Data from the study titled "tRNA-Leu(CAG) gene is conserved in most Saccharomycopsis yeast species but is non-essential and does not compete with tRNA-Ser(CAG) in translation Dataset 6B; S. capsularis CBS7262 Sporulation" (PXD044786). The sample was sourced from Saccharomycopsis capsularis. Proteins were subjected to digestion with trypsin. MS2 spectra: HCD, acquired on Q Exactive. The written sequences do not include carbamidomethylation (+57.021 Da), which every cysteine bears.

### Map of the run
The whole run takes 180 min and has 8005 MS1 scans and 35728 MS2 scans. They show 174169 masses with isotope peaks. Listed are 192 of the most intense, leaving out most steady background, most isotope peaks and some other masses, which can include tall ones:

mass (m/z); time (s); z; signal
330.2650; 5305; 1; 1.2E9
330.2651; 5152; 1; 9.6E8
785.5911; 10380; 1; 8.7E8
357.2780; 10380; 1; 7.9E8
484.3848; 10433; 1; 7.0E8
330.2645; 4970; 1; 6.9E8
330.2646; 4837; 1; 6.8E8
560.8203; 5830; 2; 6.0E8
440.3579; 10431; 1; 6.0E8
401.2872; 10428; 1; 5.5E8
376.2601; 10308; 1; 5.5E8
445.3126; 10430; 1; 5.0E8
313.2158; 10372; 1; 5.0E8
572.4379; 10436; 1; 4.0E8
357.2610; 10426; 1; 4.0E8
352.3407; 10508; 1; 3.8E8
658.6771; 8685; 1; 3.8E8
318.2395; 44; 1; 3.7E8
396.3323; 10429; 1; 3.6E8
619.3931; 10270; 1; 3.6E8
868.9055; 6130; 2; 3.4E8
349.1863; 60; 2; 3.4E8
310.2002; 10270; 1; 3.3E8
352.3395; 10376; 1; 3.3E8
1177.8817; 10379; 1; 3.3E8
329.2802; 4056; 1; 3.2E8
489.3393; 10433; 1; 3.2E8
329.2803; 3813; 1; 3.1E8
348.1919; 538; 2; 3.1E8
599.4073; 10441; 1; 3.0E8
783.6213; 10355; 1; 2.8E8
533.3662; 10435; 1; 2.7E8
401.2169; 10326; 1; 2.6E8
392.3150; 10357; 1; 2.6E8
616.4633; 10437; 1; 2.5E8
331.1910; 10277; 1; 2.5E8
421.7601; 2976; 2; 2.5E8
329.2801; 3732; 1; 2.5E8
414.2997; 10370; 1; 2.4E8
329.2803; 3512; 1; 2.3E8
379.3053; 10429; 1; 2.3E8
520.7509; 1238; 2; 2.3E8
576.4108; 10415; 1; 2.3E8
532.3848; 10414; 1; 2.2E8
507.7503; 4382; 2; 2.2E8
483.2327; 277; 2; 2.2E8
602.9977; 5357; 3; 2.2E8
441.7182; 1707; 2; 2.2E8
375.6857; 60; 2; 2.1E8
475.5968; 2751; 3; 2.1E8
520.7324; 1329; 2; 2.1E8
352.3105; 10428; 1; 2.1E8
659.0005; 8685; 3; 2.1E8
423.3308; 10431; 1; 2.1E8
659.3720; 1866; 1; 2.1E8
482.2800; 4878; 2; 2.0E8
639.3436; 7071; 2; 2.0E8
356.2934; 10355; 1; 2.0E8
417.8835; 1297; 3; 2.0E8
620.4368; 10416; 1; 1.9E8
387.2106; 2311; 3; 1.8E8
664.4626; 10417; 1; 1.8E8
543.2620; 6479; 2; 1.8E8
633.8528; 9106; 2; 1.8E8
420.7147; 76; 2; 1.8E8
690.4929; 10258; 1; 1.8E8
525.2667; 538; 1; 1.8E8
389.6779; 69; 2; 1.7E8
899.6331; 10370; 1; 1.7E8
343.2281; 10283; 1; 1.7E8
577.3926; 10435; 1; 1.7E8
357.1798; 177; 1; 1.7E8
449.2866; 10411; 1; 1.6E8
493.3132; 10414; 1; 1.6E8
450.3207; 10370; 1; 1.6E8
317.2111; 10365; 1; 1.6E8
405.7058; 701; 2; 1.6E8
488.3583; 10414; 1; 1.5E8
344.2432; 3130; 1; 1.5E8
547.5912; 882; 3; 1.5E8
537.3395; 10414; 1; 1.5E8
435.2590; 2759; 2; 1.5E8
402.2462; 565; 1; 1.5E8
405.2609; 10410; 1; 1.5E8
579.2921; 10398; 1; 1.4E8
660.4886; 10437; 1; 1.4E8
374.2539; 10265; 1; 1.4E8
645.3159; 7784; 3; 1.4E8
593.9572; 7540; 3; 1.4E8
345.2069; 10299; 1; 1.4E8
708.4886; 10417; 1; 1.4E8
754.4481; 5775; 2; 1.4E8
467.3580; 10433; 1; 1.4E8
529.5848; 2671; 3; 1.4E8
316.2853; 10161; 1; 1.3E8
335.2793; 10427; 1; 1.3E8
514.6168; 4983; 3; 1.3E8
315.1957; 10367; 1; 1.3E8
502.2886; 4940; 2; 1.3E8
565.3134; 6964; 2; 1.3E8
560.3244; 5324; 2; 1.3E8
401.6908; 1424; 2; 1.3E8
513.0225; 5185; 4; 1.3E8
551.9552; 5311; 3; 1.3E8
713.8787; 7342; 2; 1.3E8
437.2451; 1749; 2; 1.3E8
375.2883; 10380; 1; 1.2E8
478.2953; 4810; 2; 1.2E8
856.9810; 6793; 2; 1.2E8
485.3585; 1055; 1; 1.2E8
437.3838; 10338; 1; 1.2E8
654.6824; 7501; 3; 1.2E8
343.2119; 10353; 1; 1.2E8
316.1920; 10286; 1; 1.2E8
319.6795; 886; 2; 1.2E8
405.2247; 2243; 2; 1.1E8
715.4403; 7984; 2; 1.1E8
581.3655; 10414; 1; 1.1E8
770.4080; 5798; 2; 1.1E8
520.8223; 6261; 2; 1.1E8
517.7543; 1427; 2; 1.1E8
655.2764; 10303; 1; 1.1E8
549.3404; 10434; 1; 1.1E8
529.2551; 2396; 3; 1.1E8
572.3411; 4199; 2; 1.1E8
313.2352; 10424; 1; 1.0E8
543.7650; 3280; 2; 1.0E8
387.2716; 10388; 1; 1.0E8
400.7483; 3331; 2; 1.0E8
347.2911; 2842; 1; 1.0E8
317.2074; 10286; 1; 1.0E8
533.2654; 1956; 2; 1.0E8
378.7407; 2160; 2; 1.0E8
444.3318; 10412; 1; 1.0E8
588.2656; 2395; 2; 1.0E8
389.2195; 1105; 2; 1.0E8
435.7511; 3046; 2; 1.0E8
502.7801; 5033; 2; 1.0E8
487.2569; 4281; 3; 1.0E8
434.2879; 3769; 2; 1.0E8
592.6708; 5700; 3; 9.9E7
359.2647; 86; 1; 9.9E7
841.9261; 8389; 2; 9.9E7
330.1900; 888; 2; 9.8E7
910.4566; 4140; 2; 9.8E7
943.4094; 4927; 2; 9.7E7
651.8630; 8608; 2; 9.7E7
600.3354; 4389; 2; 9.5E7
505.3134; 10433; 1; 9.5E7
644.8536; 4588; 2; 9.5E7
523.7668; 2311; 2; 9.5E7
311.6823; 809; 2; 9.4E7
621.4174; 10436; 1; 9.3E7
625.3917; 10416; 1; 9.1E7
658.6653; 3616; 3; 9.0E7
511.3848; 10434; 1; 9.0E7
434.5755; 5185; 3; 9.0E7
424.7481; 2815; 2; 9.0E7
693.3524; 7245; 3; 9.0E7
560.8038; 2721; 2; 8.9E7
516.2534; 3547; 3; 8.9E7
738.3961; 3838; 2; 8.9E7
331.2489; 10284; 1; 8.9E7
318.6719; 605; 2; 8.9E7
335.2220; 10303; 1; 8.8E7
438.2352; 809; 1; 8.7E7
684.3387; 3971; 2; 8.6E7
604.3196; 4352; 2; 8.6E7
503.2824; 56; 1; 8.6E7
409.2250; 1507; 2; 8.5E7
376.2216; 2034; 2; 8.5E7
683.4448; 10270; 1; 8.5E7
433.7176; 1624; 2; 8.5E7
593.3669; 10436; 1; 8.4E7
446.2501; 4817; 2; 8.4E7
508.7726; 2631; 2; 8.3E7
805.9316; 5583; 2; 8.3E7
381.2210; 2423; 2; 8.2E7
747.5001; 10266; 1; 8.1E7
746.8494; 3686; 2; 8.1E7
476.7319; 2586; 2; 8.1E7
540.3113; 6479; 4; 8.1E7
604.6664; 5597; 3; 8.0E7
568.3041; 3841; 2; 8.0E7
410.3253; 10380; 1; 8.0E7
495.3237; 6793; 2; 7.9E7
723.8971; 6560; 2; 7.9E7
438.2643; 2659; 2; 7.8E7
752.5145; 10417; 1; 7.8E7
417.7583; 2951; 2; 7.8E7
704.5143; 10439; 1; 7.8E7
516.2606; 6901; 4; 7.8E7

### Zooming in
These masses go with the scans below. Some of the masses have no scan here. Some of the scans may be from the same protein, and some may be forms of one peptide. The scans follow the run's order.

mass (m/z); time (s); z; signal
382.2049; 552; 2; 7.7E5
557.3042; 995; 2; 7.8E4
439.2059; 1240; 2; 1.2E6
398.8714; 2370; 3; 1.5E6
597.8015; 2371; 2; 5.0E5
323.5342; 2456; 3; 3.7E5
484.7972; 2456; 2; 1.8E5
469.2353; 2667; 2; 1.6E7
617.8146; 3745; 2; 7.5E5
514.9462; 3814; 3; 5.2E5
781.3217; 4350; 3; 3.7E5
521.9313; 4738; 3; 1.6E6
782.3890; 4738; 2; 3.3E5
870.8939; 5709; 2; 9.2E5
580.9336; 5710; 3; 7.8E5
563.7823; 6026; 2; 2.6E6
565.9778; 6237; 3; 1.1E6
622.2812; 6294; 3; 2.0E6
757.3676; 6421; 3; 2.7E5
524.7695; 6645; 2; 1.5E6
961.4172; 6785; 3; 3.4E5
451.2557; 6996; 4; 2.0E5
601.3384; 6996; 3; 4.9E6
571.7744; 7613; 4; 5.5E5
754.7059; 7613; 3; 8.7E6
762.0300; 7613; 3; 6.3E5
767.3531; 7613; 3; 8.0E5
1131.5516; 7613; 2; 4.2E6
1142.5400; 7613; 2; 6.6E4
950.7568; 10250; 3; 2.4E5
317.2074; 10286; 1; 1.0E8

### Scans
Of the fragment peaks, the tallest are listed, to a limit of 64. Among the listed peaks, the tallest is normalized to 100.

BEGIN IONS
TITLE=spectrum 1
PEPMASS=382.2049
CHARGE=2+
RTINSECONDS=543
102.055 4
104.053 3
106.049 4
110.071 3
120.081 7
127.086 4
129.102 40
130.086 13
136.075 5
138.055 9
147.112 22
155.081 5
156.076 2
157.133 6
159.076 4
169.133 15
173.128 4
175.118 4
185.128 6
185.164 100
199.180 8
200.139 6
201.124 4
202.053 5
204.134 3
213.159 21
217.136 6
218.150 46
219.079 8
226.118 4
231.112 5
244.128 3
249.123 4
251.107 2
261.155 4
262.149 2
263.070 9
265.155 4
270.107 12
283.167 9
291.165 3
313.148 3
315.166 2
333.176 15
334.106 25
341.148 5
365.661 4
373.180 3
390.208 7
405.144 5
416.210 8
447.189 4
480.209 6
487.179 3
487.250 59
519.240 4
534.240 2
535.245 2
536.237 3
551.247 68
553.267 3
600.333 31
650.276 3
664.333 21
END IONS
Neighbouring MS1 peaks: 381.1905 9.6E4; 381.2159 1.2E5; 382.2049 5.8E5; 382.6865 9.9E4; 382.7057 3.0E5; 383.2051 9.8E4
Leading candidate: VLAM[+15.9949]DAK 99%
From: Succinate--CoA ligase [ADP-forming] subunit beta, mitochondrial (DASC09_016000, A0AAV5QIG4, Saccharomycopsis crataegensis)
Peak labels: 147.112 = y1, 218.150 = y2, 333.176 = y3, 480.209 = y4, 551.247 = y5, 664.333 = y6, 213.159 = b2, 129.102 = y1-H2O, 130.086 = y1-NH3, 200.139 = y2-H2O, 201.124 = y2-NH3, 315.166 = y3-H2O, 416.210 = y4-CH4SO, 487.250 = y5-CH4SO, 600.333 = y6-CH4SO, 185.164 = a2, 157.133 = internal LA-CO, 185.128 = internal LA, 219.079 = internal AM[+15.9949], 263.070 = internal M[+15.9949]D, 334.106 = internal AM[+15.9949]D, 405.144 = internal AM[+15.9949]DA, 447.189 = internal LAM[+15.9949]D, 104.053 = imm(M)

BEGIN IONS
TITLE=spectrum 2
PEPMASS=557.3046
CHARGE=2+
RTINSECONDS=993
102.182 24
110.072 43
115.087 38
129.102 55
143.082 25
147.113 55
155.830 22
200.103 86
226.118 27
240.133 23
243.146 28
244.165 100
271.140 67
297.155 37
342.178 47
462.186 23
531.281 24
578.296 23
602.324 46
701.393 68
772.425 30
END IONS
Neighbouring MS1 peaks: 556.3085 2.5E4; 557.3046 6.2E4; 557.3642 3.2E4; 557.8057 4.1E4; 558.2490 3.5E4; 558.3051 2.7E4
Leading candidate: AAGAAAVAAQGQK 99%
From: phosphoglycerate mutase (2,3-diphosphoglycerate-dependent) (DASC09_027150, A0AAV5QM16, Saccharomycopsis crataegensis)
Peak labels: 147.113 = y1, 531.281 = y5, 602.324 = y6, 701.393 = y7, 772.425 = y8, 143.082 = b2, 200.103 = b3, 271.140 = b4, 342.178 = b5, 129.102 = y1-H2O, 115.087 = a2, 243.146 = a4

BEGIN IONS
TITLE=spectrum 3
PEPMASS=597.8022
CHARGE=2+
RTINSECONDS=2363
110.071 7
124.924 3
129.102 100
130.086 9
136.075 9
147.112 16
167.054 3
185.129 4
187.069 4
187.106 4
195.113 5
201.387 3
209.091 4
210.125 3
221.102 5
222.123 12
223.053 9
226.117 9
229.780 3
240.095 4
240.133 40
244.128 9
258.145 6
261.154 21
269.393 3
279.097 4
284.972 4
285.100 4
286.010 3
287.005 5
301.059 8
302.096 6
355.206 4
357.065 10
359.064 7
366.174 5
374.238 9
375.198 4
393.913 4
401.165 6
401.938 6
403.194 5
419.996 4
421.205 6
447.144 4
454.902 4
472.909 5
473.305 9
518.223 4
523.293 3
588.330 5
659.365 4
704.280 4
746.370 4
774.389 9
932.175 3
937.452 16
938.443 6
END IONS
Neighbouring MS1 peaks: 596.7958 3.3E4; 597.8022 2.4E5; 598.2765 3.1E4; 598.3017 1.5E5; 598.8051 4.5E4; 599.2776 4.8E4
Leading candidate: EKYDADVLNK 99%
From: Ribosomal 60S subunit protein L11B (DASC09_010790, A0AAV5QGG4, Saccharomycopsis crataegensis)
Peak labels: 147.112 = y1, 261.154 = y2, 374.238 = y3, 473.305 = y4, 588.330 = y5, 659.365 = y6, 774.389 = y7, 937.452 = y8, 258.145 = b2, 421.205 = b3, 129.102 = y1-H2O, 130.086 = y1-NH3, 244.128 = y2-NH3, 240.133 = b2-H2O, 403.194 = b3-H2O, 518.223 = b4-H2O, 704.280 = b6-H2O, 302.096 = internal DAD, 401.165 = internal DADV, 136.075 = imm(Y)

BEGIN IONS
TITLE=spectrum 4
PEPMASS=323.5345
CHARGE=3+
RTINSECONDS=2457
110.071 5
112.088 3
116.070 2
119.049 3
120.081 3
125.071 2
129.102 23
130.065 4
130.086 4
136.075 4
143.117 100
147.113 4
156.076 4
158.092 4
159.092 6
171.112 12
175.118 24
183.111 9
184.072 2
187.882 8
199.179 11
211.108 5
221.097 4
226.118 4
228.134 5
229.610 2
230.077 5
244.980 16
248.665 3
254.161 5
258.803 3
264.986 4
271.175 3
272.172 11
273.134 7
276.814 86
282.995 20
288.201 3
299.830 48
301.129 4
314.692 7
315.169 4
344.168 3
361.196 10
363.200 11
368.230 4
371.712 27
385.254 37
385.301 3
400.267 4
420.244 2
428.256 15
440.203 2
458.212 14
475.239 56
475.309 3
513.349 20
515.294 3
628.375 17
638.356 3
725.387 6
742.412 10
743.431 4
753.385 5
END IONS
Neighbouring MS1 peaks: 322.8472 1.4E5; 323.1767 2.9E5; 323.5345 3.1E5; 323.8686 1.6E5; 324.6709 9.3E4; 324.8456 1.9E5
Leading candidate: LLNDKPRL 99%
From: 2,4-dienoyl-CoA reductase [(3E)-enoyl-CoA-producing] (DASC09_056860, A0AAV5QV94, Saccharomycopsis crataegensis)
Peak labels: 288.201 = y2, 385.254 = y3, 513.349 = y4, 628.375 = y5, 314.692 = y5++, 742.412 = y6, 371.712 = y6++, 428.256 = y7++, 271.175 = y2-NH3, 368.230 = y3-NH3, 248.665 = y4-NH3++, 725.387 = y6-NH3, 363.200 = y6-NH3++, 199.179 = a2, 112.088 = imm(R-NH3)

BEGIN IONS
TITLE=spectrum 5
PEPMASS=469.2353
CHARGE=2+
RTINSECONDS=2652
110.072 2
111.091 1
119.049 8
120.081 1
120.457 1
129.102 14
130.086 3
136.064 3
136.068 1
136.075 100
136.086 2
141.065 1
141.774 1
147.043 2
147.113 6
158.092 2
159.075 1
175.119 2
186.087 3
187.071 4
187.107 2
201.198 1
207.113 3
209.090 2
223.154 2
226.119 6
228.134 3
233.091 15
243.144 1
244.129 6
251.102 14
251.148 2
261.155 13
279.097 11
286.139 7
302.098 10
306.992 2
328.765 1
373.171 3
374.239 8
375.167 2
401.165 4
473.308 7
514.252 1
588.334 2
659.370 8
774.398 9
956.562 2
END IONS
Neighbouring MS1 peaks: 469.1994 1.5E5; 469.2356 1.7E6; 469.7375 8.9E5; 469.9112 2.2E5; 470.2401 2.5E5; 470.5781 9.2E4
Compared with scan 3, this peptide measures about 257.13 Da lighter. The peaks in common include that scan's y1, y2, y3, y4, y5, y6 and y7.
Leading candidate: YDADVLNK 99%
From: Ribosomal 60S subunit protein L11B (DASC09_010790, A0AAV5QGG4, Saccharomycopsis crataegensis)
Peak labels: 147.113 = y1, 261.155 = y2, 374.239 = y3, 473.308 = y4, 588.334 = y5, 659.370 = y6, 774.398 = y7, 279.097 = b2, 129.102 = y1-H2O, 130.086 = y1-NH3, 243.144 = y2-H2O, 244.129 = y2-NH3, 251.102 = a2, 159.075 = internal DA-CO, 187.071 = internal DA, 228.134 = internal LN, 286.139 = internal ADV, 302.098 = internal DAD, 401.165 = internal DADV, 136.075 = imm(Y)

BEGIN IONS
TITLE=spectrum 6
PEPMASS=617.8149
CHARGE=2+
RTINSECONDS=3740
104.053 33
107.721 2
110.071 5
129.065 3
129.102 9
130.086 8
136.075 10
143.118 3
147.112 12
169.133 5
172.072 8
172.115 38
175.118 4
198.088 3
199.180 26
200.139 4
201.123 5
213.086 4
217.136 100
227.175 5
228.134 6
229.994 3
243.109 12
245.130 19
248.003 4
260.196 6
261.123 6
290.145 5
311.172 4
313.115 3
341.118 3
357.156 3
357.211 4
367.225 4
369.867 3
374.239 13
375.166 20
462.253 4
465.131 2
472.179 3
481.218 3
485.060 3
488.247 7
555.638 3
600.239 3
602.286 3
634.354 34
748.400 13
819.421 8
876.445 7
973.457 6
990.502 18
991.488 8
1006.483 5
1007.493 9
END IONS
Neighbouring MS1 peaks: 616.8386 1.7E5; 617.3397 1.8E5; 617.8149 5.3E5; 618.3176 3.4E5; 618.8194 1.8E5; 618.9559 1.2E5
Leading candidate: MLNGANPYNIK 99%
From: Phosphatidyl synthase (DASC09_042110, A0AAV5QQN8, Saccharomycopsis crataegensis)
Peak labels: 147.112 = y1, 260.196 = y2, 374.239 = y3, 634.354 = y5, 748.400 = y6, 819.421 = y7, 876.445 = y8, 990.502 = y9, 245.130 = b2, 129.102 = y1-H2O, 130.086 = y1-NH3, 357.211 = y3-NH3, 973.457 = y9-NH3, 217.136 = a2, 129.065 = internal GA, 172.072 = internal NG, 200.139 = internal LN-CO, 228.134 = internal LN, 243.109 = internal NGA, 261.123 = internal PY, 375.166 = internal NPY, 488.247 = internal PYNI, 104.053 = imm(M), 136.075 = imm(Y)

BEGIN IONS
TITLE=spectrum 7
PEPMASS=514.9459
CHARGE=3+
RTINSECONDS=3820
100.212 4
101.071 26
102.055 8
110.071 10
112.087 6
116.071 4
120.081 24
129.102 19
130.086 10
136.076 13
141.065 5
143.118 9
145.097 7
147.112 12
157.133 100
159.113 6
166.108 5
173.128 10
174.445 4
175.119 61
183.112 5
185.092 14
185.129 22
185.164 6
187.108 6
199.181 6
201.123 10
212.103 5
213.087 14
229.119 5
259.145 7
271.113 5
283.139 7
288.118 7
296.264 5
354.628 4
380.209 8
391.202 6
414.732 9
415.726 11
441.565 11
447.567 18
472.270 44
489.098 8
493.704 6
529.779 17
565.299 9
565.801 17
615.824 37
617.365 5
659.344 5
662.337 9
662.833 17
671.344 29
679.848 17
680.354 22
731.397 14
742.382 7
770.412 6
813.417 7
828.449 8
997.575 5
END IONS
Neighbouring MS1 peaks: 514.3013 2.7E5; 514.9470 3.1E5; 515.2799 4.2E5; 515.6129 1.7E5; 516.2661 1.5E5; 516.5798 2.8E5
Leading candidate: AIQTAN[+0.9840]LALERADR 99%
From: phosphoglycerate mutase (2,3-diphosphoglycerate-dependent) (DASC09_027150, A0AAV5QM16, Saccharomycopsis crataegensis)
Peak labels: 175.119 = y1, 259.145 = y4++, 380.209 = y6++, 415.726 = y7++, 472.270 = y8++, 529.779 = y9++, 565.299 = y10++, 615.824 = y11++, 679.848 = y12++, 185.129 = b2, 742.382 = y6-NH3, 813.417 = y7-NH3, 671.344 = y12-NH3++, 157.133 = a2, 201.123 = internal N[+0.9840]L-CO, 229.119 = internal N[+0.9840]L, 288.118 = internal TAN[+0.9840], 101.071 = imm(Q), 102.055 = imm(E), 112.087 = imm(R-NH3), 680.354 = y12++ isotope

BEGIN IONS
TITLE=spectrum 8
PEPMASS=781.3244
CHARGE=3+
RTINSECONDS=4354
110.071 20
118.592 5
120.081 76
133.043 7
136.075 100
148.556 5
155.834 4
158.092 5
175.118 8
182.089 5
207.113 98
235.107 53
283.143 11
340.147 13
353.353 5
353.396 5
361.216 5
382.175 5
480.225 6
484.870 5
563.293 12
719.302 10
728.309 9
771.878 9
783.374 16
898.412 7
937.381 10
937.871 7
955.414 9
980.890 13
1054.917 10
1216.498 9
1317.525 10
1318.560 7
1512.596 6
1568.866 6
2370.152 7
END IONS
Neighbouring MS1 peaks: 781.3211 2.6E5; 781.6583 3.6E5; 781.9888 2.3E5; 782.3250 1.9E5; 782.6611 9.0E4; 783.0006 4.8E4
Leading candidate: AYFSCTSAHTCTGDGFAM[+15.9949]VSR 90%
From: Succinate dehydrogenase [ubiquinone] flavoprotein subunit, mitochondrial (DASC09_063460, A0AAV5QX09, Saccharomycopsis crataegensis)
Peak labels: 175.118 = y1, 361.216 = y3, 783.374 = y7, 898.412 = y8, 955.414 = y9, 1216.498 = y11, 1317.525 = y12, 937.381 = y17++, 980.890 = y18++, 235.107 = b2, 382.175 = b3, 158.092 = y1-NH3, 719.302 = y13-NH3++, 207.113 = a2, 110.071 = imm(H), 120.081 = imm(F), 133.043 = imm(C(cam)), 136.075 = imm(Y)

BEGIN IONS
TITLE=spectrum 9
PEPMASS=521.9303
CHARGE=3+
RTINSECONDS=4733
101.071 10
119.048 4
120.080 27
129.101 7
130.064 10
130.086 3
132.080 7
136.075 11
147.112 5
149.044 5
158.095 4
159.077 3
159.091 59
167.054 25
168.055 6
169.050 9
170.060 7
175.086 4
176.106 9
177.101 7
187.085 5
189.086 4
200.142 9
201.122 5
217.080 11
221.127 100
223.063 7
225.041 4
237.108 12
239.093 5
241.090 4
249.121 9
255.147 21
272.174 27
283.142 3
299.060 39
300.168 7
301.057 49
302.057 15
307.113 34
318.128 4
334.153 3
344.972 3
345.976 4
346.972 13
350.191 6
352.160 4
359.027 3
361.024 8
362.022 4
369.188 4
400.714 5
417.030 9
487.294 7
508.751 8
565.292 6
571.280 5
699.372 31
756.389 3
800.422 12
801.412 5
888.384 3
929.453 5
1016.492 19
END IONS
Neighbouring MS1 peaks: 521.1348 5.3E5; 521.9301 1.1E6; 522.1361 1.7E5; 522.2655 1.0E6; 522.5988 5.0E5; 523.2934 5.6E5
Leading candidate: TFWLSETPDRPSK 99%
From: Endonuclease/exonuclease/phosphatase domain-containing protein (DASC09_039180, A0AAV5QP68, Saccharomycopsis crataegensis)
Peak labels: 147.112 = y1, 487.294 = y4, 699.372 = y6, 350.191 = y6++, 800.422 = y7, 400.714 = y7++, 929.453 = y8, 1016.492 = y9, 508.751 = y9++, 565.292 = y10++, 249.121 = b2, 129.101 = y1-H2O, 130.086 = y1-NH3, 221.127 = a2, 318.128 = internal SET, 369.188 = internal PDR, 120.080 = imm(F), 159.091 = imm(W)

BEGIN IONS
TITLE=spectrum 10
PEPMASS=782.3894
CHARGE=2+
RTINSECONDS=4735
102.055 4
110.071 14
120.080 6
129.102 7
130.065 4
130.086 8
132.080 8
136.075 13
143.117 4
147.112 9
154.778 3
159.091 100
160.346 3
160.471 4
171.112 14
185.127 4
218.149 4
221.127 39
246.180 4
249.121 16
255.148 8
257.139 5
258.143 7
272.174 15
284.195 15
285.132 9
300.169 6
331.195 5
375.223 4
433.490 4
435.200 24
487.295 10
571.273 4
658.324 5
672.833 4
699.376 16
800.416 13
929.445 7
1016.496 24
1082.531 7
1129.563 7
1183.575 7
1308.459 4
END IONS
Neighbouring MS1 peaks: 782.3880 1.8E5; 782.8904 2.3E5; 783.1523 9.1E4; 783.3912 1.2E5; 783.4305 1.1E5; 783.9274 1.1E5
The same neutral mass as scan 9, in a different charge state and at about the same time. The peaks in common include that scan's b2, y1, y4, y6, y7 and y9.
Leading candidate: TFWLSETPDRPSK 99%
From: Endonuclease/exonuclease/phosphatase domain-containing protein (DASC09_039180, A0AAV5QP68, Saccharomycopsis crataegensis)
Peak labels: 147.112 = y1, 331.195 = y3, 487.295 = y4, 699.376 = y6, 800.416 = y7, 1016.496 = y9, 1129.563 = y10, 658.324 = y11++, 249.121 = b2, 435.200 = b3, 129.102 = y1-H2O, 130.086 = y1-NH3, 221.127 = a2, 272.174 = internal WL-CO, 300.169 = internal WL, 102.055 = imm(E), 120.080 = imm(F), 159.091 = imm(W)

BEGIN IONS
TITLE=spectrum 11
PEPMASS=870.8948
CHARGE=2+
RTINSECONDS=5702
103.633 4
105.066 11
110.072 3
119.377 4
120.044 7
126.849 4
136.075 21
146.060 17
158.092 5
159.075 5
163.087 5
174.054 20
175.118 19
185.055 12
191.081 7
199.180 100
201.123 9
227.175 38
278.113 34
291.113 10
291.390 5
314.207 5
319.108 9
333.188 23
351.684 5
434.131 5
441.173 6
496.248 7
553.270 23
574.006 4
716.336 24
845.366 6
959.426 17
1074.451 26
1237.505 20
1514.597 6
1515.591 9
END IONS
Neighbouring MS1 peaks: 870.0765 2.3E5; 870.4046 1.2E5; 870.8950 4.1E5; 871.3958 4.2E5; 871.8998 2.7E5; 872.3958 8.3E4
Leading candidate: LFGWYDNEYGYSAR 90%
From: Glyceraldehyde-3-phosphate dehydrogenase (DASC09_009090, A0AAV5QGU4, Saccharomycopsis crataegensis)
Peak labels: 175.118 = y1, 333.188 = y3, 496.248 = y4, 553.270 = y5, 716.336 = y6, 845.366 = y7, 959.426 = y8, 1074.451 = y9, 1237.505 = y10, 158.092 = y1-NH3, 136.075 = imm(Y)

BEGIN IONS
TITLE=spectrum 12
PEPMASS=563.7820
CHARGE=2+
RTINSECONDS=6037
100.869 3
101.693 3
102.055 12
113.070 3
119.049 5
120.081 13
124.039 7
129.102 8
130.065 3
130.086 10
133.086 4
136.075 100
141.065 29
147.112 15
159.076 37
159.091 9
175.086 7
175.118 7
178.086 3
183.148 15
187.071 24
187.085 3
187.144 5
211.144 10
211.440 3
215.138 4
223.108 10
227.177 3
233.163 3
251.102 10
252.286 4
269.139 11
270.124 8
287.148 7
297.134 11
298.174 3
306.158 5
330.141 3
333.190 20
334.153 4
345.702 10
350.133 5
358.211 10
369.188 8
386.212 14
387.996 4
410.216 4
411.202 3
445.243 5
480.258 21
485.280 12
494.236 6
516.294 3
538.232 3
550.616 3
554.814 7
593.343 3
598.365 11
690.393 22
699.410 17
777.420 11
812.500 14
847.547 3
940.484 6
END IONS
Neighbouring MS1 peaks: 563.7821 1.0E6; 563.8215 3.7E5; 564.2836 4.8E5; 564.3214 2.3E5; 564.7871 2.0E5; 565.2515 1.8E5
Leading candidate: GEYSPIFWK 99%
From: Endonuclease/exonuclease/phosphatase domain-containing protein (DASC09_039180, A0AAV5QP68, Saccharomycopsis crataegensis)
Peak labels: 147.112 = y1, 333.190 = y2, 480.258 = y3, 593.343 = y4, 690.393 = y5, 345.702 = y5++, 777.420 = y6, 940.484 = y7, 187.071 = b2, 350.133 = b3, 129.102 = y1-H2O, 130.086 = y1-NH3, 159.076 = a2, 183.148 = internal PI-CO, 211.144 = internal PI, 223.108 = internal YS-CO, 251.102 = internal YS, 298.174 = internal SPI, 306.158 = internal FW-CO, 334.153 = internal FW, 358.211 = internal PIF, 445.243 = internal SPIF, 102.055 = imm(E), 120.081 = imm(F), 136.075 = imm(Y), 159.091 = imm(W)

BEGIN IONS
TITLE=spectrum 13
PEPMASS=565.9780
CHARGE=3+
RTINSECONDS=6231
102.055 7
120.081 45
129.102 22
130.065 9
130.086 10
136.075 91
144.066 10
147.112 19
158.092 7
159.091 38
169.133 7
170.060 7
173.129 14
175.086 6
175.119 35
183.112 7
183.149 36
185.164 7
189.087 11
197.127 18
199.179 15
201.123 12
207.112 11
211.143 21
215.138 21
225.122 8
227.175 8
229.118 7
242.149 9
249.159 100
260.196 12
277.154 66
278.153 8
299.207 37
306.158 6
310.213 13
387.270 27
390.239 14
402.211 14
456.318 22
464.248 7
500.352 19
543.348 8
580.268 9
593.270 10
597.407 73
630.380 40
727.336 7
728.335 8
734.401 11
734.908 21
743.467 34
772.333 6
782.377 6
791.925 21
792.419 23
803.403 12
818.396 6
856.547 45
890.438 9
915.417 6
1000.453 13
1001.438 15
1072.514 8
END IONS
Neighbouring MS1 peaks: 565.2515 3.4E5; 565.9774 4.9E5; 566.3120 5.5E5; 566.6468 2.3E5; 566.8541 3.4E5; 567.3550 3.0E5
Leading candidate: unidentified

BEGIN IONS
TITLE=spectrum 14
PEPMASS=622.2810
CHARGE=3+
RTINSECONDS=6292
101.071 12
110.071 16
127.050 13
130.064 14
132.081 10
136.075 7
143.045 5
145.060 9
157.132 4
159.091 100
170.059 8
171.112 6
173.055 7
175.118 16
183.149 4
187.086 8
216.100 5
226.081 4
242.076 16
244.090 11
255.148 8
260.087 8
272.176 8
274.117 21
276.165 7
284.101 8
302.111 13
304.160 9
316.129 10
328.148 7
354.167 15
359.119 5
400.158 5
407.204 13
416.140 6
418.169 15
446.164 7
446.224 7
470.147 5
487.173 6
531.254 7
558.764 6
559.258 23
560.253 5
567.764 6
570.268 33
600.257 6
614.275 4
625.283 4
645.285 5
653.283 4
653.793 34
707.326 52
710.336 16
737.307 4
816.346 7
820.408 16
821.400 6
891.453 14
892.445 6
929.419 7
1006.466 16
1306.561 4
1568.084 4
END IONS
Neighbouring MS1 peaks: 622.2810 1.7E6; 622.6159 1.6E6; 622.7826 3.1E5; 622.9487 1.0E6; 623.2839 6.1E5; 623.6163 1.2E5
Leading candidate: GSDWLGDQDAIHYMTR 99%
From: Succinate dehydrogenase [ubiquinone] flavoprotein subunit, mitochondrial (DASC09_063460, A0AAV5QX09, Saccharomycopsis crataegensis)
Peak labels: 175.118 = y1, 276.165 = y2, 407.204 = y3, 570.268 = y4, 707.326 = y5, 354.167 = y5++, 820.408 = y6, 891.453 = y7, 446.224 = y7++, 1006.466 = y8, 567.764 = y9++, 625.283 = y10++, 653.793 = y11++, 710.336 = y12++, 145.060 = b2, 260.087 = b3, 446.164 = b4, 558.764 = y9-H2O++, 645.285 = y11-NH3++, 127.050 = b2-H2O, 242.076 = b3-H2O, 418.169 = a4, 171.112 = internal LG, 173.055 = internal GD, 244.090 = internal DQ, 274.117 = internal DW-CO, 302.111 = internal DW, 359.119 = internal DQD, 416.140 = internal GDQD, 101.071 = imm(Q), 110.071 = imm(H), 136.075 = imm(Y), 159.091 = imm(W)

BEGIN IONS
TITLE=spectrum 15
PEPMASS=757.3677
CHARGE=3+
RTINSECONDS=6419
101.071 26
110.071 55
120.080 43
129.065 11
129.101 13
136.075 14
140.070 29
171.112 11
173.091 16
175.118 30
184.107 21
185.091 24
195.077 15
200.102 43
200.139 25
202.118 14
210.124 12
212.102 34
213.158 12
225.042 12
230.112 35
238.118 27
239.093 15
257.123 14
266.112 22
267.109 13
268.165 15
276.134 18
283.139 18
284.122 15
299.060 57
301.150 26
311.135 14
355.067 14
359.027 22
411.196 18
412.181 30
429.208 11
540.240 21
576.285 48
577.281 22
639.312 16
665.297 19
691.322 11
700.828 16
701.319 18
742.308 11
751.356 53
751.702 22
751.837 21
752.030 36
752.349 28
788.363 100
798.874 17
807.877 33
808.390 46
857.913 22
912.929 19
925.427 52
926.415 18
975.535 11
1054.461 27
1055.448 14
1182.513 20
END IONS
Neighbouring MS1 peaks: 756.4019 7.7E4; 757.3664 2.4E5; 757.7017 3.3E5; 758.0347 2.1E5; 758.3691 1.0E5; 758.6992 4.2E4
Leading candidate: QTAQQVLTAFQEHPDSWQR 99%
From: Exportin (DASC09_057780, A0AAV5QUM4, Saccharomycopsis crataegensis)
Peak labels: 175.118 = y1, 576.285 = y4, 691.322 = y5, 788.363 = y6, 925.427 = y7, 1054.461 = y8, 1182.513 = y9, 665.297 = y10++, 700.828 = y11++, 751.356 = y12++, 807.877 = y13++, 230.112 = b2, 301.150 = b3, 429.208 = b4, 798.874 = y13-H2O++, 912.929 = y15-NH3++, 212.102 = b2-H2O, 283.139 = b3-H2O, 284.122 = b3-NH3, 411.196 = b4-H2O, 412.181 = b4-NH3, 540.240 = b5-NH3, 639.312 = b6-NH3, 101.071 = a1, 202.118 = a2, 751.702 = p-NH3+++, 173.091 = internal TA, 200.102 = internal AQ, 213.158 = internal VL, 257.123 = internal QQ, 267.109 = internal EH, 276.134 = internal FQ, 110.071 = imm(H), 120.080 = imm(F), 752.030 = p-NH3+++ isotope

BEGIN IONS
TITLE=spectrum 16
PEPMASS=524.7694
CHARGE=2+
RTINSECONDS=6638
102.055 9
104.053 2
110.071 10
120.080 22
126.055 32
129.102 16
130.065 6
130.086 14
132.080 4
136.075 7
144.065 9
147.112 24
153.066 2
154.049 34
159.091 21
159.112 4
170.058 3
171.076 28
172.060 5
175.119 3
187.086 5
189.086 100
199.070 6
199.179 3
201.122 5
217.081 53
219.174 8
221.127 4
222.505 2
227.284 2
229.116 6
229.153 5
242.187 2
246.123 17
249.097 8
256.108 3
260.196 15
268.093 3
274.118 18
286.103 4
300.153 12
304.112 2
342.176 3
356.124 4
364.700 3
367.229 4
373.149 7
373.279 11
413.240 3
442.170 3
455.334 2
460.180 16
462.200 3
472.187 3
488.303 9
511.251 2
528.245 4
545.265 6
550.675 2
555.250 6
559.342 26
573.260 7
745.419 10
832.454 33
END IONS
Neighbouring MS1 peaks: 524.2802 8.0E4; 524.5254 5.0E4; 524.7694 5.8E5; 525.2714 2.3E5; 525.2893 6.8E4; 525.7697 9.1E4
Leading candidate: SESWADLLK 99%
From: Translation initiation factor eIF4E (DASC09_033030, A0AAV5QMH3, Saccharomycopsis crataegensis)
Peak labels: 147.112 = y1, 260.196 = y2, 373.279 = y3, 488.303 = y4, 559.342 = y5, 745.419 = y6, 832.454 = y7, 217.081 = b2, 304.112 = b3, 129.102 = y1-H2O, 130.086 = y1-NH3, 242.187 = y2-H2O, 364.700 = y6-NH3++, 199.070 = b2-H2O, 286.103 = b3-H2O, 189.086 = a2, 201.122 = internal DL-CO, 229.116 = internal DL, 246.123 = internal SW-CO, 256.108 = internal SW-H2O, 274.118 = internal SW, 300.153 = internal ADL, 373.149 = internal WAD, 413.240 = internal ADLL, 460.180 = internal SWAD, 102.055 = imm(E), 159.091 = imm(W)

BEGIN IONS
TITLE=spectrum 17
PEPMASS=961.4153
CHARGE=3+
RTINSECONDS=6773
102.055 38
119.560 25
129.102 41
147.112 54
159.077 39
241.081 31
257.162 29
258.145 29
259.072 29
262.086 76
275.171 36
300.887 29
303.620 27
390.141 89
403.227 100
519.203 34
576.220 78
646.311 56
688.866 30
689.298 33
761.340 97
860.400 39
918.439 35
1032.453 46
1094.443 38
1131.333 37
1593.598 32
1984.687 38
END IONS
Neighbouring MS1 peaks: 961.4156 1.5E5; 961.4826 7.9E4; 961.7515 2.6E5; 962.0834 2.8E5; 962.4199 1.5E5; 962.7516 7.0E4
Leading candidate: M[+15.9949]NQWLEM[+15.9949]EIGITGGEEDGVNNEAADK 90%
From: Fructose-bisphosphate aldolase (DASC09_045880, A0AAV5QQR6, Saccharomycopsis crataegensis)
Peak labels: 147.112 = y1, 761.340 = y7, 860.400 = y8, 1032.453 = y10, 262.086 = b2, 390.141 = b3, 576.220 = b4, 689.298 = b5, 129.102 = y1-H2O, 159.077 = internal TG, 102.055 = imm(E)

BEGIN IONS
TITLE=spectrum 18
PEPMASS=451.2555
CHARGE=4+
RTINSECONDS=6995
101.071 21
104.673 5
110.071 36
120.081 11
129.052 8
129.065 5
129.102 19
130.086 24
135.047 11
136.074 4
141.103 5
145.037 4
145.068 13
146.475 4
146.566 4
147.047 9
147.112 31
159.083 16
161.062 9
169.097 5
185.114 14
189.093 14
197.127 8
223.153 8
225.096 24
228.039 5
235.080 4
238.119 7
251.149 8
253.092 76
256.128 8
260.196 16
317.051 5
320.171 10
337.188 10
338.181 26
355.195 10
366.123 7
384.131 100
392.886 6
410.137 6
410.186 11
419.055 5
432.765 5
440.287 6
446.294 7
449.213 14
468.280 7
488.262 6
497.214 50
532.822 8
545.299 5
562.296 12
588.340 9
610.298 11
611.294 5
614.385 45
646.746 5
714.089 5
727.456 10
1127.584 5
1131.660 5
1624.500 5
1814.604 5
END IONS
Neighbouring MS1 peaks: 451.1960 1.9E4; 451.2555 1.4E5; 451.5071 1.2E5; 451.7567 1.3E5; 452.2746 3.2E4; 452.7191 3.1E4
Leading candidate: DHMLLQLSHLPASVLK 99%
From: Succinate dehydrogenase [ubiquinone] flavoprotein subunit, mitochondrial (DASC09_063460, A0AAV5QX09, Saccharomycopsis crataegensis)
Peak labels: 147.112 = y1, 260.196 = y2, 446.294 = y4, 614.385 = y6, 432.765 = y8++, 532.822 = y10++, 253.092 = b2, 384.131 = b3, 497.214 = b4, 610.298 = b5, 129.102 = y1-H2O, 130.086 = y1-NH3, 588.340 = y11-NH3++, 235.080 = b2-H2O, 366.123 = b3-H2O, 225.096 = a2, 141.103 = internal PA-CO, 169.097 = internal PA, 223.153 = internal HL-CO, 238.119 = internal PAS-H2O, 251.149 = internal HL, 256.128 = internal PAS, 320.171 = internal LSH-H2O, 338.181 = internal LSH, 355.195 = internal PASV, 468.280 = internal PASVL, 101.071 = imm(Q), 110.071 = imm(H)

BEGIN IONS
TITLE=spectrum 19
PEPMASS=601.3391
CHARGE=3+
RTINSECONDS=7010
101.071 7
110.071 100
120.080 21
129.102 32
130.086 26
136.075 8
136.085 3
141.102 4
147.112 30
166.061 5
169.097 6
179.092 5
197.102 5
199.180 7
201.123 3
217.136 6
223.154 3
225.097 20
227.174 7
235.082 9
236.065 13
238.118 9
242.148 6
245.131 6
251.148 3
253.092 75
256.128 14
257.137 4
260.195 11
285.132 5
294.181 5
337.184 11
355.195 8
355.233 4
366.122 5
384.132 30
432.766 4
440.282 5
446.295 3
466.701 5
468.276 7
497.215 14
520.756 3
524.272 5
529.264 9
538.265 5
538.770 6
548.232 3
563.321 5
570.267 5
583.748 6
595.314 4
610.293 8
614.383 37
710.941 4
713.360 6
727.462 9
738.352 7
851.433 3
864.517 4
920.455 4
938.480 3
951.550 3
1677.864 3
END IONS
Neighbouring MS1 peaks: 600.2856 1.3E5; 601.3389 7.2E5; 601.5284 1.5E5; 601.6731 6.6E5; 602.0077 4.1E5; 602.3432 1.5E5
The same neutral mass as scan 18, at another charge and at about the same time. Shared peaks include that scan's b3, b4, b5, y1, y2, y4, y6 and y8++.
Leading candidate: DHMLLQLSHLPASVLK 99%
From: Succinate dehydrogenase [ubiquinone] flavoprotein subunit, mitochondrial (DASC09_063460, A0AAV5QX09, Saccharomycopsis crataegensis)
Peak labels: 147.112 = y1, 260.195 = y2, 446.295 = y4, 614.383 = y6, 727.462 = y7, 864.517 = y8, 432.766 = y8++, 951.550 = y9, 253.092 = b2, 384.132 = b3, 497.215 = b4, 610.293 = b5, 738.352 = b6, 851.433 = b7, 938.480 = b8, 538.265 = b9++, 129.102 = y1-H2O, 130.086 = y1-NH3, 355.233 = y7-H2O++, 235.082 = b2-H2O, 366.122 = b3-H2O, 920.455 = b8-H2O, 529.264 = b9-H2O++, 713.360 = b13-H2O++, 225.097 = a2, 141.102 = internal PA-CO, 169.097 = internal PA, 199.180 = internal LL-CO, 201.123 = internal LS, 217.136 = internal ML-CO, 223.154 = internal HL-CO, 227.174 = internal LL, 238.118 = internal PAS-H2O, 242.148 = internal LQ, 245.131 = internal ML, 251.148 = internal HL, 256.128 = internal PAS, 355.195 = internal PASV, 468.276 = internal PASVL, 101.071 = imm(Q), 110.071 = imm(H), 538.770 = b9++ isotope

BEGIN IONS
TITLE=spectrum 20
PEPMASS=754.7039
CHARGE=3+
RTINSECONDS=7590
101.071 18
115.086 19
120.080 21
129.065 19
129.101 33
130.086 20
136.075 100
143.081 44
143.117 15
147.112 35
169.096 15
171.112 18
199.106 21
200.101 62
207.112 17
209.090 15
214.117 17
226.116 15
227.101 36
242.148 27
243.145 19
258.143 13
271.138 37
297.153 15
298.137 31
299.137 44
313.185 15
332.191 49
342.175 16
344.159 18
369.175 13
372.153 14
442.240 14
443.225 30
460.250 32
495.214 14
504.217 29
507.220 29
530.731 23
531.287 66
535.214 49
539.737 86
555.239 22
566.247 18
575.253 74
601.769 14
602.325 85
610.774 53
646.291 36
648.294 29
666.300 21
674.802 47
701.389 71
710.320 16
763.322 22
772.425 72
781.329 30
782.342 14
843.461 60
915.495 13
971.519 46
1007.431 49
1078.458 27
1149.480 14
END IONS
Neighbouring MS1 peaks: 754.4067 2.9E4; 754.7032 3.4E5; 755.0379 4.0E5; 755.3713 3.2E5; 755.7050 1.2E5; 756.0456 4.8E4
Relative to scan 2, this peptide measures about 1148.50 Da heavier. The peaks in common include scan 2's y1, y5, y6, y7 and y8.
Leading candidate: EPYYLDPEAAAAGAAAVAAQGQK 99%
From: phosphoglycerate mutase (2,3-diphosphoglycerate-dependent) (DASC09_027150, A0AAV5QM16, Saccharomycopsis crataegensis)
Peak labels: 147.112 = y1, 332.191 = y3, 460.250 = y4, 531.287 = y5, 602.325 = y6, 701.389 = y7, 772.425 = y8, 843.461 = y9, 971.519 = y11, 227.101 = b2, 666.300 = b5, 781.329 = b6, 1007.431 = b8, 1078.458 = b9, 129.101 = y1-H2O, 130.086 = y1-NH3, 258.143 = y2-NH3, 442.240 = y4-H2O, 443.225 = y4-NH3, 209.090 = b2-H2O, 372.153 = b3-H2O, 535.214 = b4-H2O, 648.294 = b5-H2O, 763.322 = b6-H2O, 199.106 = a2, 115.086 = internal AA-CO, 129.065 = internal AG, 143.081 = internal AA, 143.117 = internal AV-CO, 171.112 = internal AV, 200.101 = internal AQ, 214.117 = internal AAA, 242.148 = internal AAV, 271.138 = internal AAQ, 298.137 = internal PEA, 313.185 = internal AAAV, 369.175 = internal PEAA, 555.239 = internal YYLD, 101.071 = imm(Q), 136.075 = imm(Y)

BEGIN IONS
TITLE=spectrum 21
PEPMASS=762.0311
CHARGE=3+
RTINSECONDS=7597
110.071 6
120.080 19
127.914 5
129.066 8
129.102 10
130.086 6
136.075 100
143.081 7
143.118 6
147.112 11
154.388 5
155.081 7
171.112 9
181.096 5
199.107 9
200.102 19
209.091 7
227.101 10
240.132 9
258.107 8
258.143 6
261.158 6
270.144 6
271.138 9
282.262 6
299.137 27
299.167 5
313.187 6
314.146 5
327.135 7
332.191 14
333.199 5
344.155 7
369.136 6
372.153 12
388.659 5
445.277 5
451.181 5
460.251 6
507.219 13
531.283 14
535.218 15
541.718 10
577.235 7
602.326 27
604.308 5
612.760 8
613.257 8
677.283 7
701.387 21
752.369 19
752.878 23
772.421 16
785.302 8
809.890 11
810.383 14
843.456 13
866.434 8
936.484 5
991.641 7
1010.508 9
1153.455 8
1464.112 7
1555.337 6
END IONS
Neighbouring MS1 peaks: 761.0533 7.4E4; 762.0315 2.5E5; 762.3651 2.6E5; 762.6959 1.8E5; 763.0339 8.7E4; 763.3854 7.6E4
Compared with scan 20, this peptide measures about 21.98 Da heavier. Recurring here: that scan's y1, y3, y4, y5, y6, y7, y8 and y9.
Leading candidate: EPYYLDPEAAAAGAAAVAAQGQK, carrying a sodium ion in place of a proton (+21.982 Da) at an undetermined site 90%
From: phosphoglycerate mutase (2,3-diphosphoglycerate-dependent) (DASC09_027150, A0AAV5QM16, Saccharomycopsis crataegensis)
Peak labels: 147.112 = y1, 332.191 = y3, 460.251 = y4, 531.283 = y5, 602.326 = y6, 701.387 = y7, 772.421 = y8, 843.456 = y9, 752.369 = y17++, 809.890 = y18++, 866.434 = y19++, 227.101 = b2, 129.102 = y1-H2O, 130.086 = y1-NH3, 258.143 = y2-NH3, 209.091 = b2-H2O, 372.153 = b3-H2O, 535.218 = b4-H2O, 1153.455 = b10-H2O, 199.107 = a2, 129.066 = internal AG, 143.081 = internal AA, 143.118 = internal AV-CO, 171.112 = internal AV, 200.102 = internal AQ, 271.138 = internal AAQ, 313.187 = internal AAAV, 314.146 = internal QGQ, 136.075 = imm(Y), 752.878 = y17++ isotope

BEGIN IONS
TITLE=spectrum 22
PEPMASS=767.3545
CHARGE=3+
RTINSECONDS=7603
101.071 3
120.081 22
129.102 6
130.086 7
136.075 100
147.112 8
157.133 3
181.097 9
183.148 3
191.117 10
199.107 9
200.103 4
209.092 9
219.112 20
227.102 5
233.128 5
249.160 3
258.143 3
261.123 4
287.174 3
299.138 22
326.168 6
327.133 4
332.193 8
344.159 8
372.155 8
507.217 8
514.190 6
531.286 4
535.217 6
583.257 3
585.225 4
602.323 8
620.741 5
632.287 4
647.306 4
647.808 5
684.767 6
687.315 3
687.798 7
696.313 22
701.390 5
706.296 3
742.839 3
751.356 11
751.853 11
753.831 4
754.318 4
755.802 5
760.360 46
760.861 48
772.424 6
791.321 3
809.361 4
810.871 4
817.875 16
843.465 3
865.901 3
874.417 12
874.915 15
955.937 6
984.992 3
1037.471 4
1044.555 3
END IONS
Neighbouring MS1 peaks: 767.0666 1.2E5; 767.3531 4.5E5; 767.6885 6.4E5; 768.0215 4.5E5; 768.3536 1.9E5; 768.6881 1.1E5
Relative to scan 20, this peptide measures about 37.95 Da heavier. Recurring here: that scan's b2, y1, y3, y5, y6, y7, y8 and y9.
Leading candidate: EPYYLDPEAAAAGAAAVAAQGQK, carrying a calcium ion in place of two protons (+37.947 Da) at an undetermined site 90%
From: phosphoglycerate mutase (2,3-diphosphoglycerate-dependent) (DASC09_027150, A0AAV5QM16, Saccharomycopsis crataegensis)
Peak labels: 147.112 = y1, 332.193 = y3, 531.286 = y5, 602.323 = y6, 701.390 = y7, 772.424 = y8, 843.465 = y9, 760.360 = y17++, 817.875 = y18++, 874.417 = y19++, 955.937 = y20++, 1037.471 = y21++, 227.102 = b2, 129.102 = y1-H2O, 130.086 = y1-NH3, 258.143 = y2-NH3, 751.356 = y17-H2O++, 751.853 = y17-NH3++, 809.361 = y18-NH3++, 865.901 = y19-NH3++, 209.092 = b2-H2O, 372.155 = b3-H2O, 535.217 = b4-H2O, 199.107 = a2, 200.103 = internal AQ, 233.128 = internal PY-CO, 261.123 = internal PY, 299.138 = internal YY-CO, 326.168 = internal LDP, 327.133 = internal YY, 101.071 = imm(Q), 136.075 = imm(Y), 760.861 = y17++ isotope, 874.915 = y19++ isotope

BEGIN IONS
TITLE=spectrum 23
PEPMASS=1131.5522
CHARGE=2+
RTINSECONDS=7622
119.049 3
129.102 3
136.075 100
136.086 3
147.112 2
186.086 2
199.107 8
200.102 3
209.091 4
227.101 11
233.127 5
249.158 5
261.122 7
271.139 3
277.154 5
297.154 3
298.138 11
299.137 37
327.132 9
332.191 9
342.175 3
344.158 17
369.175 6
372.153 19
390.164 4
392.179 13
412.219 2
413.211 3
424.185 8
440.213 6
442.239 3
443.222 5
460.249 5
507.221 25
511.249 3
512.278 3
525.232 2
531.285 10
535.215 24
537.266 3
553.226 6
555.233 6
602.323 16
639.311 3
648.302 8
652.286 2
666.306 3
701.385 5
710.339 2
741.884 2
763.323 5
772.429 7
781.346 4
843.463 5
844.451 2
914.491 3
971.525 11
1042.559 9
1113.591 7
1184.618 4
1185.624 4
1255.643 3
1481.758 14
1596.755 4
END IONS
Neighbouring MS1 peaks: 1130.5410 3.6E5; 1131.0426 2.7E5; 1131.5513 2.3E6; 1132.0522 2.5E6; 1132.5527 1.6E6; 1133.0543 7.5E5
Same neutral mass as scan 20, in a different charge state. Recurring here: scan 20's y3, y4, y5, y6, y7, y8, y9 and y11.
Leading candidate: EPYYLDPEAAAAGAAAVAAQGQK 99%
From: phosphoglycerate mutase (2,3-diphosphoglycerate-dependent) (DASC09_027150, A0AAV5QM16, Saccharomycopsis crataegensis)
Peak labels: 147.112 = y1, 332.191 = y3, 460.249 = y4, 531.285 = y5, 602.323 = y6, 701.385 = y7, 772.429 = y8, 843.463 = y9, 914.491 = y10, 971.525 = y11, 1042.559 = y12, 1113.591 = y13, 1184.618 = y14, 1481.758 = y17, 227.101 = b2, 390.164 = b3, 553.226 = b4, 666.306 = b5, 781.346 = b6, 129.102 = y1-H2O, 442.239 = y4-H2O, 443.222 = y4-NH3, 209.091 = b2-H2O, 372.153 = b3-H2O, 535.215 = b4-H2O, 648.302 = b5-H2O, 763.323 = b6-H2O, 199.107 = a2, 525.232 = a4, 186.086 = internal QG, 200.102 = internal AQ, 233.127 = internal PY-CO, 249.158 = internal YL-CO, 261.122 = internal PY, 271.139 = internal AAQ, 277.154 = internal YL, 298.138 = internal PEA, 299.137 = internal YY-CO, 327.132 = internal YY, 369.175 = internal PEAA, 392.179 = internal YLD, 424.185 = internal PYY, 440.213 = internal YYL, 511.249 = internal PEAAAA, 537.266 = internal PYYL, 136.075 = imm(Y), 1185.624 = y14 isotope

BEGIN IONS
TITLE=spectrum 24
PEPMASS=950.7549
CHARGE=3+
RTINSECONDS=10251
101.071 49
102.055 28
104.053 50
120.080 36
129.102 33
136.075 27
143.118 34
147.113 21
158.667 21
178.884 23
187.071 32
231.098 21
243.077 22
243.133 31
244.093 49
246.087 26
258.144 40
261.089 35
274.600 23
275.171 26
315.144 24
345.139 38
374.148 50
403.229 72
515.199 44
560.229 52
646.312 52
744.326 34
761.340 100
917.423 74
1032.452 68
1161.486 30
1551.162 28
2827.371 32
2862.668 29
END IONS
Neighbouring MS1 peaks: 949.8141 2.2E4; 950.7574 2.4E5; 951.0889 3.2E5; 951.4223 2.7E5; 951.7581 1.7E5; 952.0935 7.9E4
Against scan 17, this peptide measures about 31.98 Da lighter. Shared peaks include scan 17's y1, y7 and y10.
Leading candidate: MNQWLEMEIGITGGEEDGVNNEAADK 90%
From: Fructose-bisphosphate aldolase (DASC09_045880, A0AAV5QQR6, Saccharomycopsis crataegensis)
Peak labels: 147.113 = y1, 761.340 = y7, 917.423 = y9, 1032.452 = y10, 1161.486 = y11, 246.087 = b2, 374.148 = b3, 560.229 = b4, 129.102 = y1-H2O, 315.144 = y6-H2O++, 744.326 = y7-NH3, 244.093 = internal GGE, 345.139 = internal TGGE, 101.071 = imm(Q), 102.055 = imm(E), 104.053 = imm(M)

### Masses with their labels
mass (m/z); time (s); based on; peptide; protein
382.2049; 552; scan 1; VLAM[+15.9949]DAK; Succinate--CoA ligase [ADP-forming] subunit beta, mitochondrial (A0AAV5QIG4)
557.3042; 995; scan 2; AAGAAAVAAQGQK; phosphoglycerate mutase (2,3-diphosphoglycerate-dependent) (A0AAV5QM16)
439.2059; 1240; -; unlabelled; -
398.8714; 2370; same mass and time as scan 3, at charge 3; EKYDADVLNK; Ribosomal 60S subunit protein L11B (A0AAV5QGG4)
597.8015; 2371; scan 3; EKYDADVLNK; Ribosomal 60S subunit protein L11B (A0AAV5QGG4)
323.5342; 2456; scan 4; LLNDKPRL; 2,4-dienoyl-CoA reductase [(3E)-enoyl-CoA-producing] (A0AAV5QV94)
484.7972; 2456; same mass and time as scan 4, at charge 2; LLNDKPRL; 2,4-dienoyl-CoA reductase [(3E)-enoyl-CoA-producing] (A0AAV5QV94)
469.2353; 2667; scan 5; YDADVLNK; Ribosomal 60S subunit protein L11B (A0AAV5QGG4)
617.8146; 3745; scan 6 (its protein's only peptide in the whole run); MLNGANPYNIK; Phosphatidyl synthase (A0AAV5QQN8) (rests on one peptide)
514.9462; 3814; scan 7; AIQTAN[+0.9840]LALERADR; phosphoglycerate mutase (2,3-diphosphoglycerate-dependent) (A0AAV5QM16)
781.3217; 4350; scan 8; AYFSCTSAHTCTGDGFAM[+15.9949]VSR; Succinate dehydrogenase [ubiquinone] flavoprotein subunit, mitochondrial (A0AAV5QX09)
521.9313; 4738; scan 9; TFWLSETPDRPSK; Endonuclease/exonuclease/phosphatase domain-containing protein (A0AAV5QP68)
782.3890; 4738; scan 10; TFWLSETPDRPSK; Endonuclease/exonuclease/phosphatase domain-containing protein (A0AAV5QP68)
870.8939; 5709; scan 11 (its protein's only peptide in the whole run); LFGWYDNEYGYSAR; Glyceraldehyde-3-phosphate dehydrogenase (A0AAV5QGU4) (rests on one peptide)
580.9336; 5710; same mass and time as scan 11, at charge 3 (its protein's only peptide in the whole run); LFGWYDNEYGYSAR; Glyceraldehyde-3-phosphate dehydrogenase (A0AAV5QGU4) (rests on one peptide)
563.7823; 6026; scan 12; GEYSPIFWK; Endonuclease/exonuclease/phosphatase domain-containing protein (A0AAV5QP68)
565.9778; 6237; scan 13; unlabelled; -
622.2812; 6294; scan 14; GSDWLGDQDAIHYMTR; Succinate dehydrogenase [ubiquinone] flavoprotein subunit, mitochondrial (A0AAV5QX09)
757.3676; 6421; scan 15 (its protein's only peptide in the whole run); QTAQQVLTAFQEHPDSWQR; Exportin (A0AAV5QUM4) (rests on one peptide)
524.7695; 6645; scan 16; SESWADLLK; Translation initiation factor eIF4E (A0AAV5QMH3)
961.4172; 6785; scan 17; M[+15.9949]NQWLEM[+15.9949]EIGITGGEEDGVNNEAADK; Fructose-bisphosphate aldolase (A0AAV5QQR6)
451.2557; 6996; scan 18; DHMLLQLSHLPASVLK; Succinate dehydrogenase [ubiquinone] flavoprotein subunit, mitochondrial (A0AAV5QX09)
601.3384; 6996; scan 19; DHMLLQLSHLPASVLK; Succinate dehydrogenase [ubiquinone] flavoprotein subunit, mitochondrial (A0AAV5QX09)
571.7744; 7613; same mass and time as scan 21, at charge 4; EPYYLDPEAAAAGAAAVAAQGQK + a sodium ion in place of a proton (+21.982 Da) (site open); phosphoglycerate mutase (2,3-diphosphoglycerate-dependent) (A0AAV5QM16)
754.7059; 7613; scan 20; EPYYLDPEAAAAGAAAVAAQGQK; phosphoglycerate mutase (2,3-diphosphoglycerate-dependent) (A0AAV5QM16)
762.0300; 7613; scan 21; EPYYLDPEAAAAGAAAVAAQGQK, carrying a sodium ion in place of a proton (+21.982 Da) at an undetermined site; phosphoglycerate mutase (2,3-diphosphoglycerate-dependent) (A0AAV5QM16)
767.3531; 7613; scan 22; EPYYLDPEAAAAGAAAVAAQGQK with a calcium ion in place of two protons (+37.947 Da); the site is not settled; phosphoglycerate mutase (2,3-diphosphoglycerate-dependent) (A0AAV5QM16)
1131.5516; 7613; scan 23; EPYYLDPEAAAAGAAAVAAQGQK; phosphoglycerate mutase (2,3-diphosphoglycerate-dependent) (A0AAV5QM16)
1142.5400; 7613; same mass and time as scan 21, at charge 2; EPYYLDPEAAAAGAAAVAAQGQK plus a sodium ion in place of a proton (+21.982 Da), site not determined; phosphoglycerate mutase (2,3-diphosphoglycerate-dependent) (A0AAV5QM16)
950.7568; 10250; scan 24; MNQWLEMEIGITGGEEDGVNNEAADK; Fructose-bisphosphate aldolase (A0AAV5QQR6)
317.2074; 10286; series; likely an ethoxylated polymer, in a series with steps of C2H4O; -

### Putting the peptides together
- Scans 2, 7, 20, 21, 22 and 23: 3 peptides of phosphoglycerate mutase (2,3-diphosphoglycerate-dependent) (DASC09_027150, A0AAV5QM16, Saccharomycopsis crataegensis). These scans cover residues 62-75 and 226-248 of its 249 residues.
- Scans 3 and 5: 2 peptides of Ribosomal 60S subunit protein L11B (DASC09_010790, A0AAV5QGG4, Saccharomycopsis crataegensis). These scans cover residues 183-192 of its 193 residues.
- Scans 8, 14, 18 and 19: 3 peptides of Succinate dehydrogenase [ubiquinone] flavoprotein subunit, mitochondrial (DASC09_063460, A0AAV5QX09, Saccharomycopsis crataegensis). These scans cover residues 126-141, 259-279 and 359-374 of its 645 residues.
- Scans 9, 10 and 12: 2 peptides of Endonuclease/exonuclease/phosphatase domain-containing protein (DASC09_039180, A0AAV5QP68, Saccharomycopsis crataegensis). These scans cover residues 131-139 and 150-162 of its 357 residues.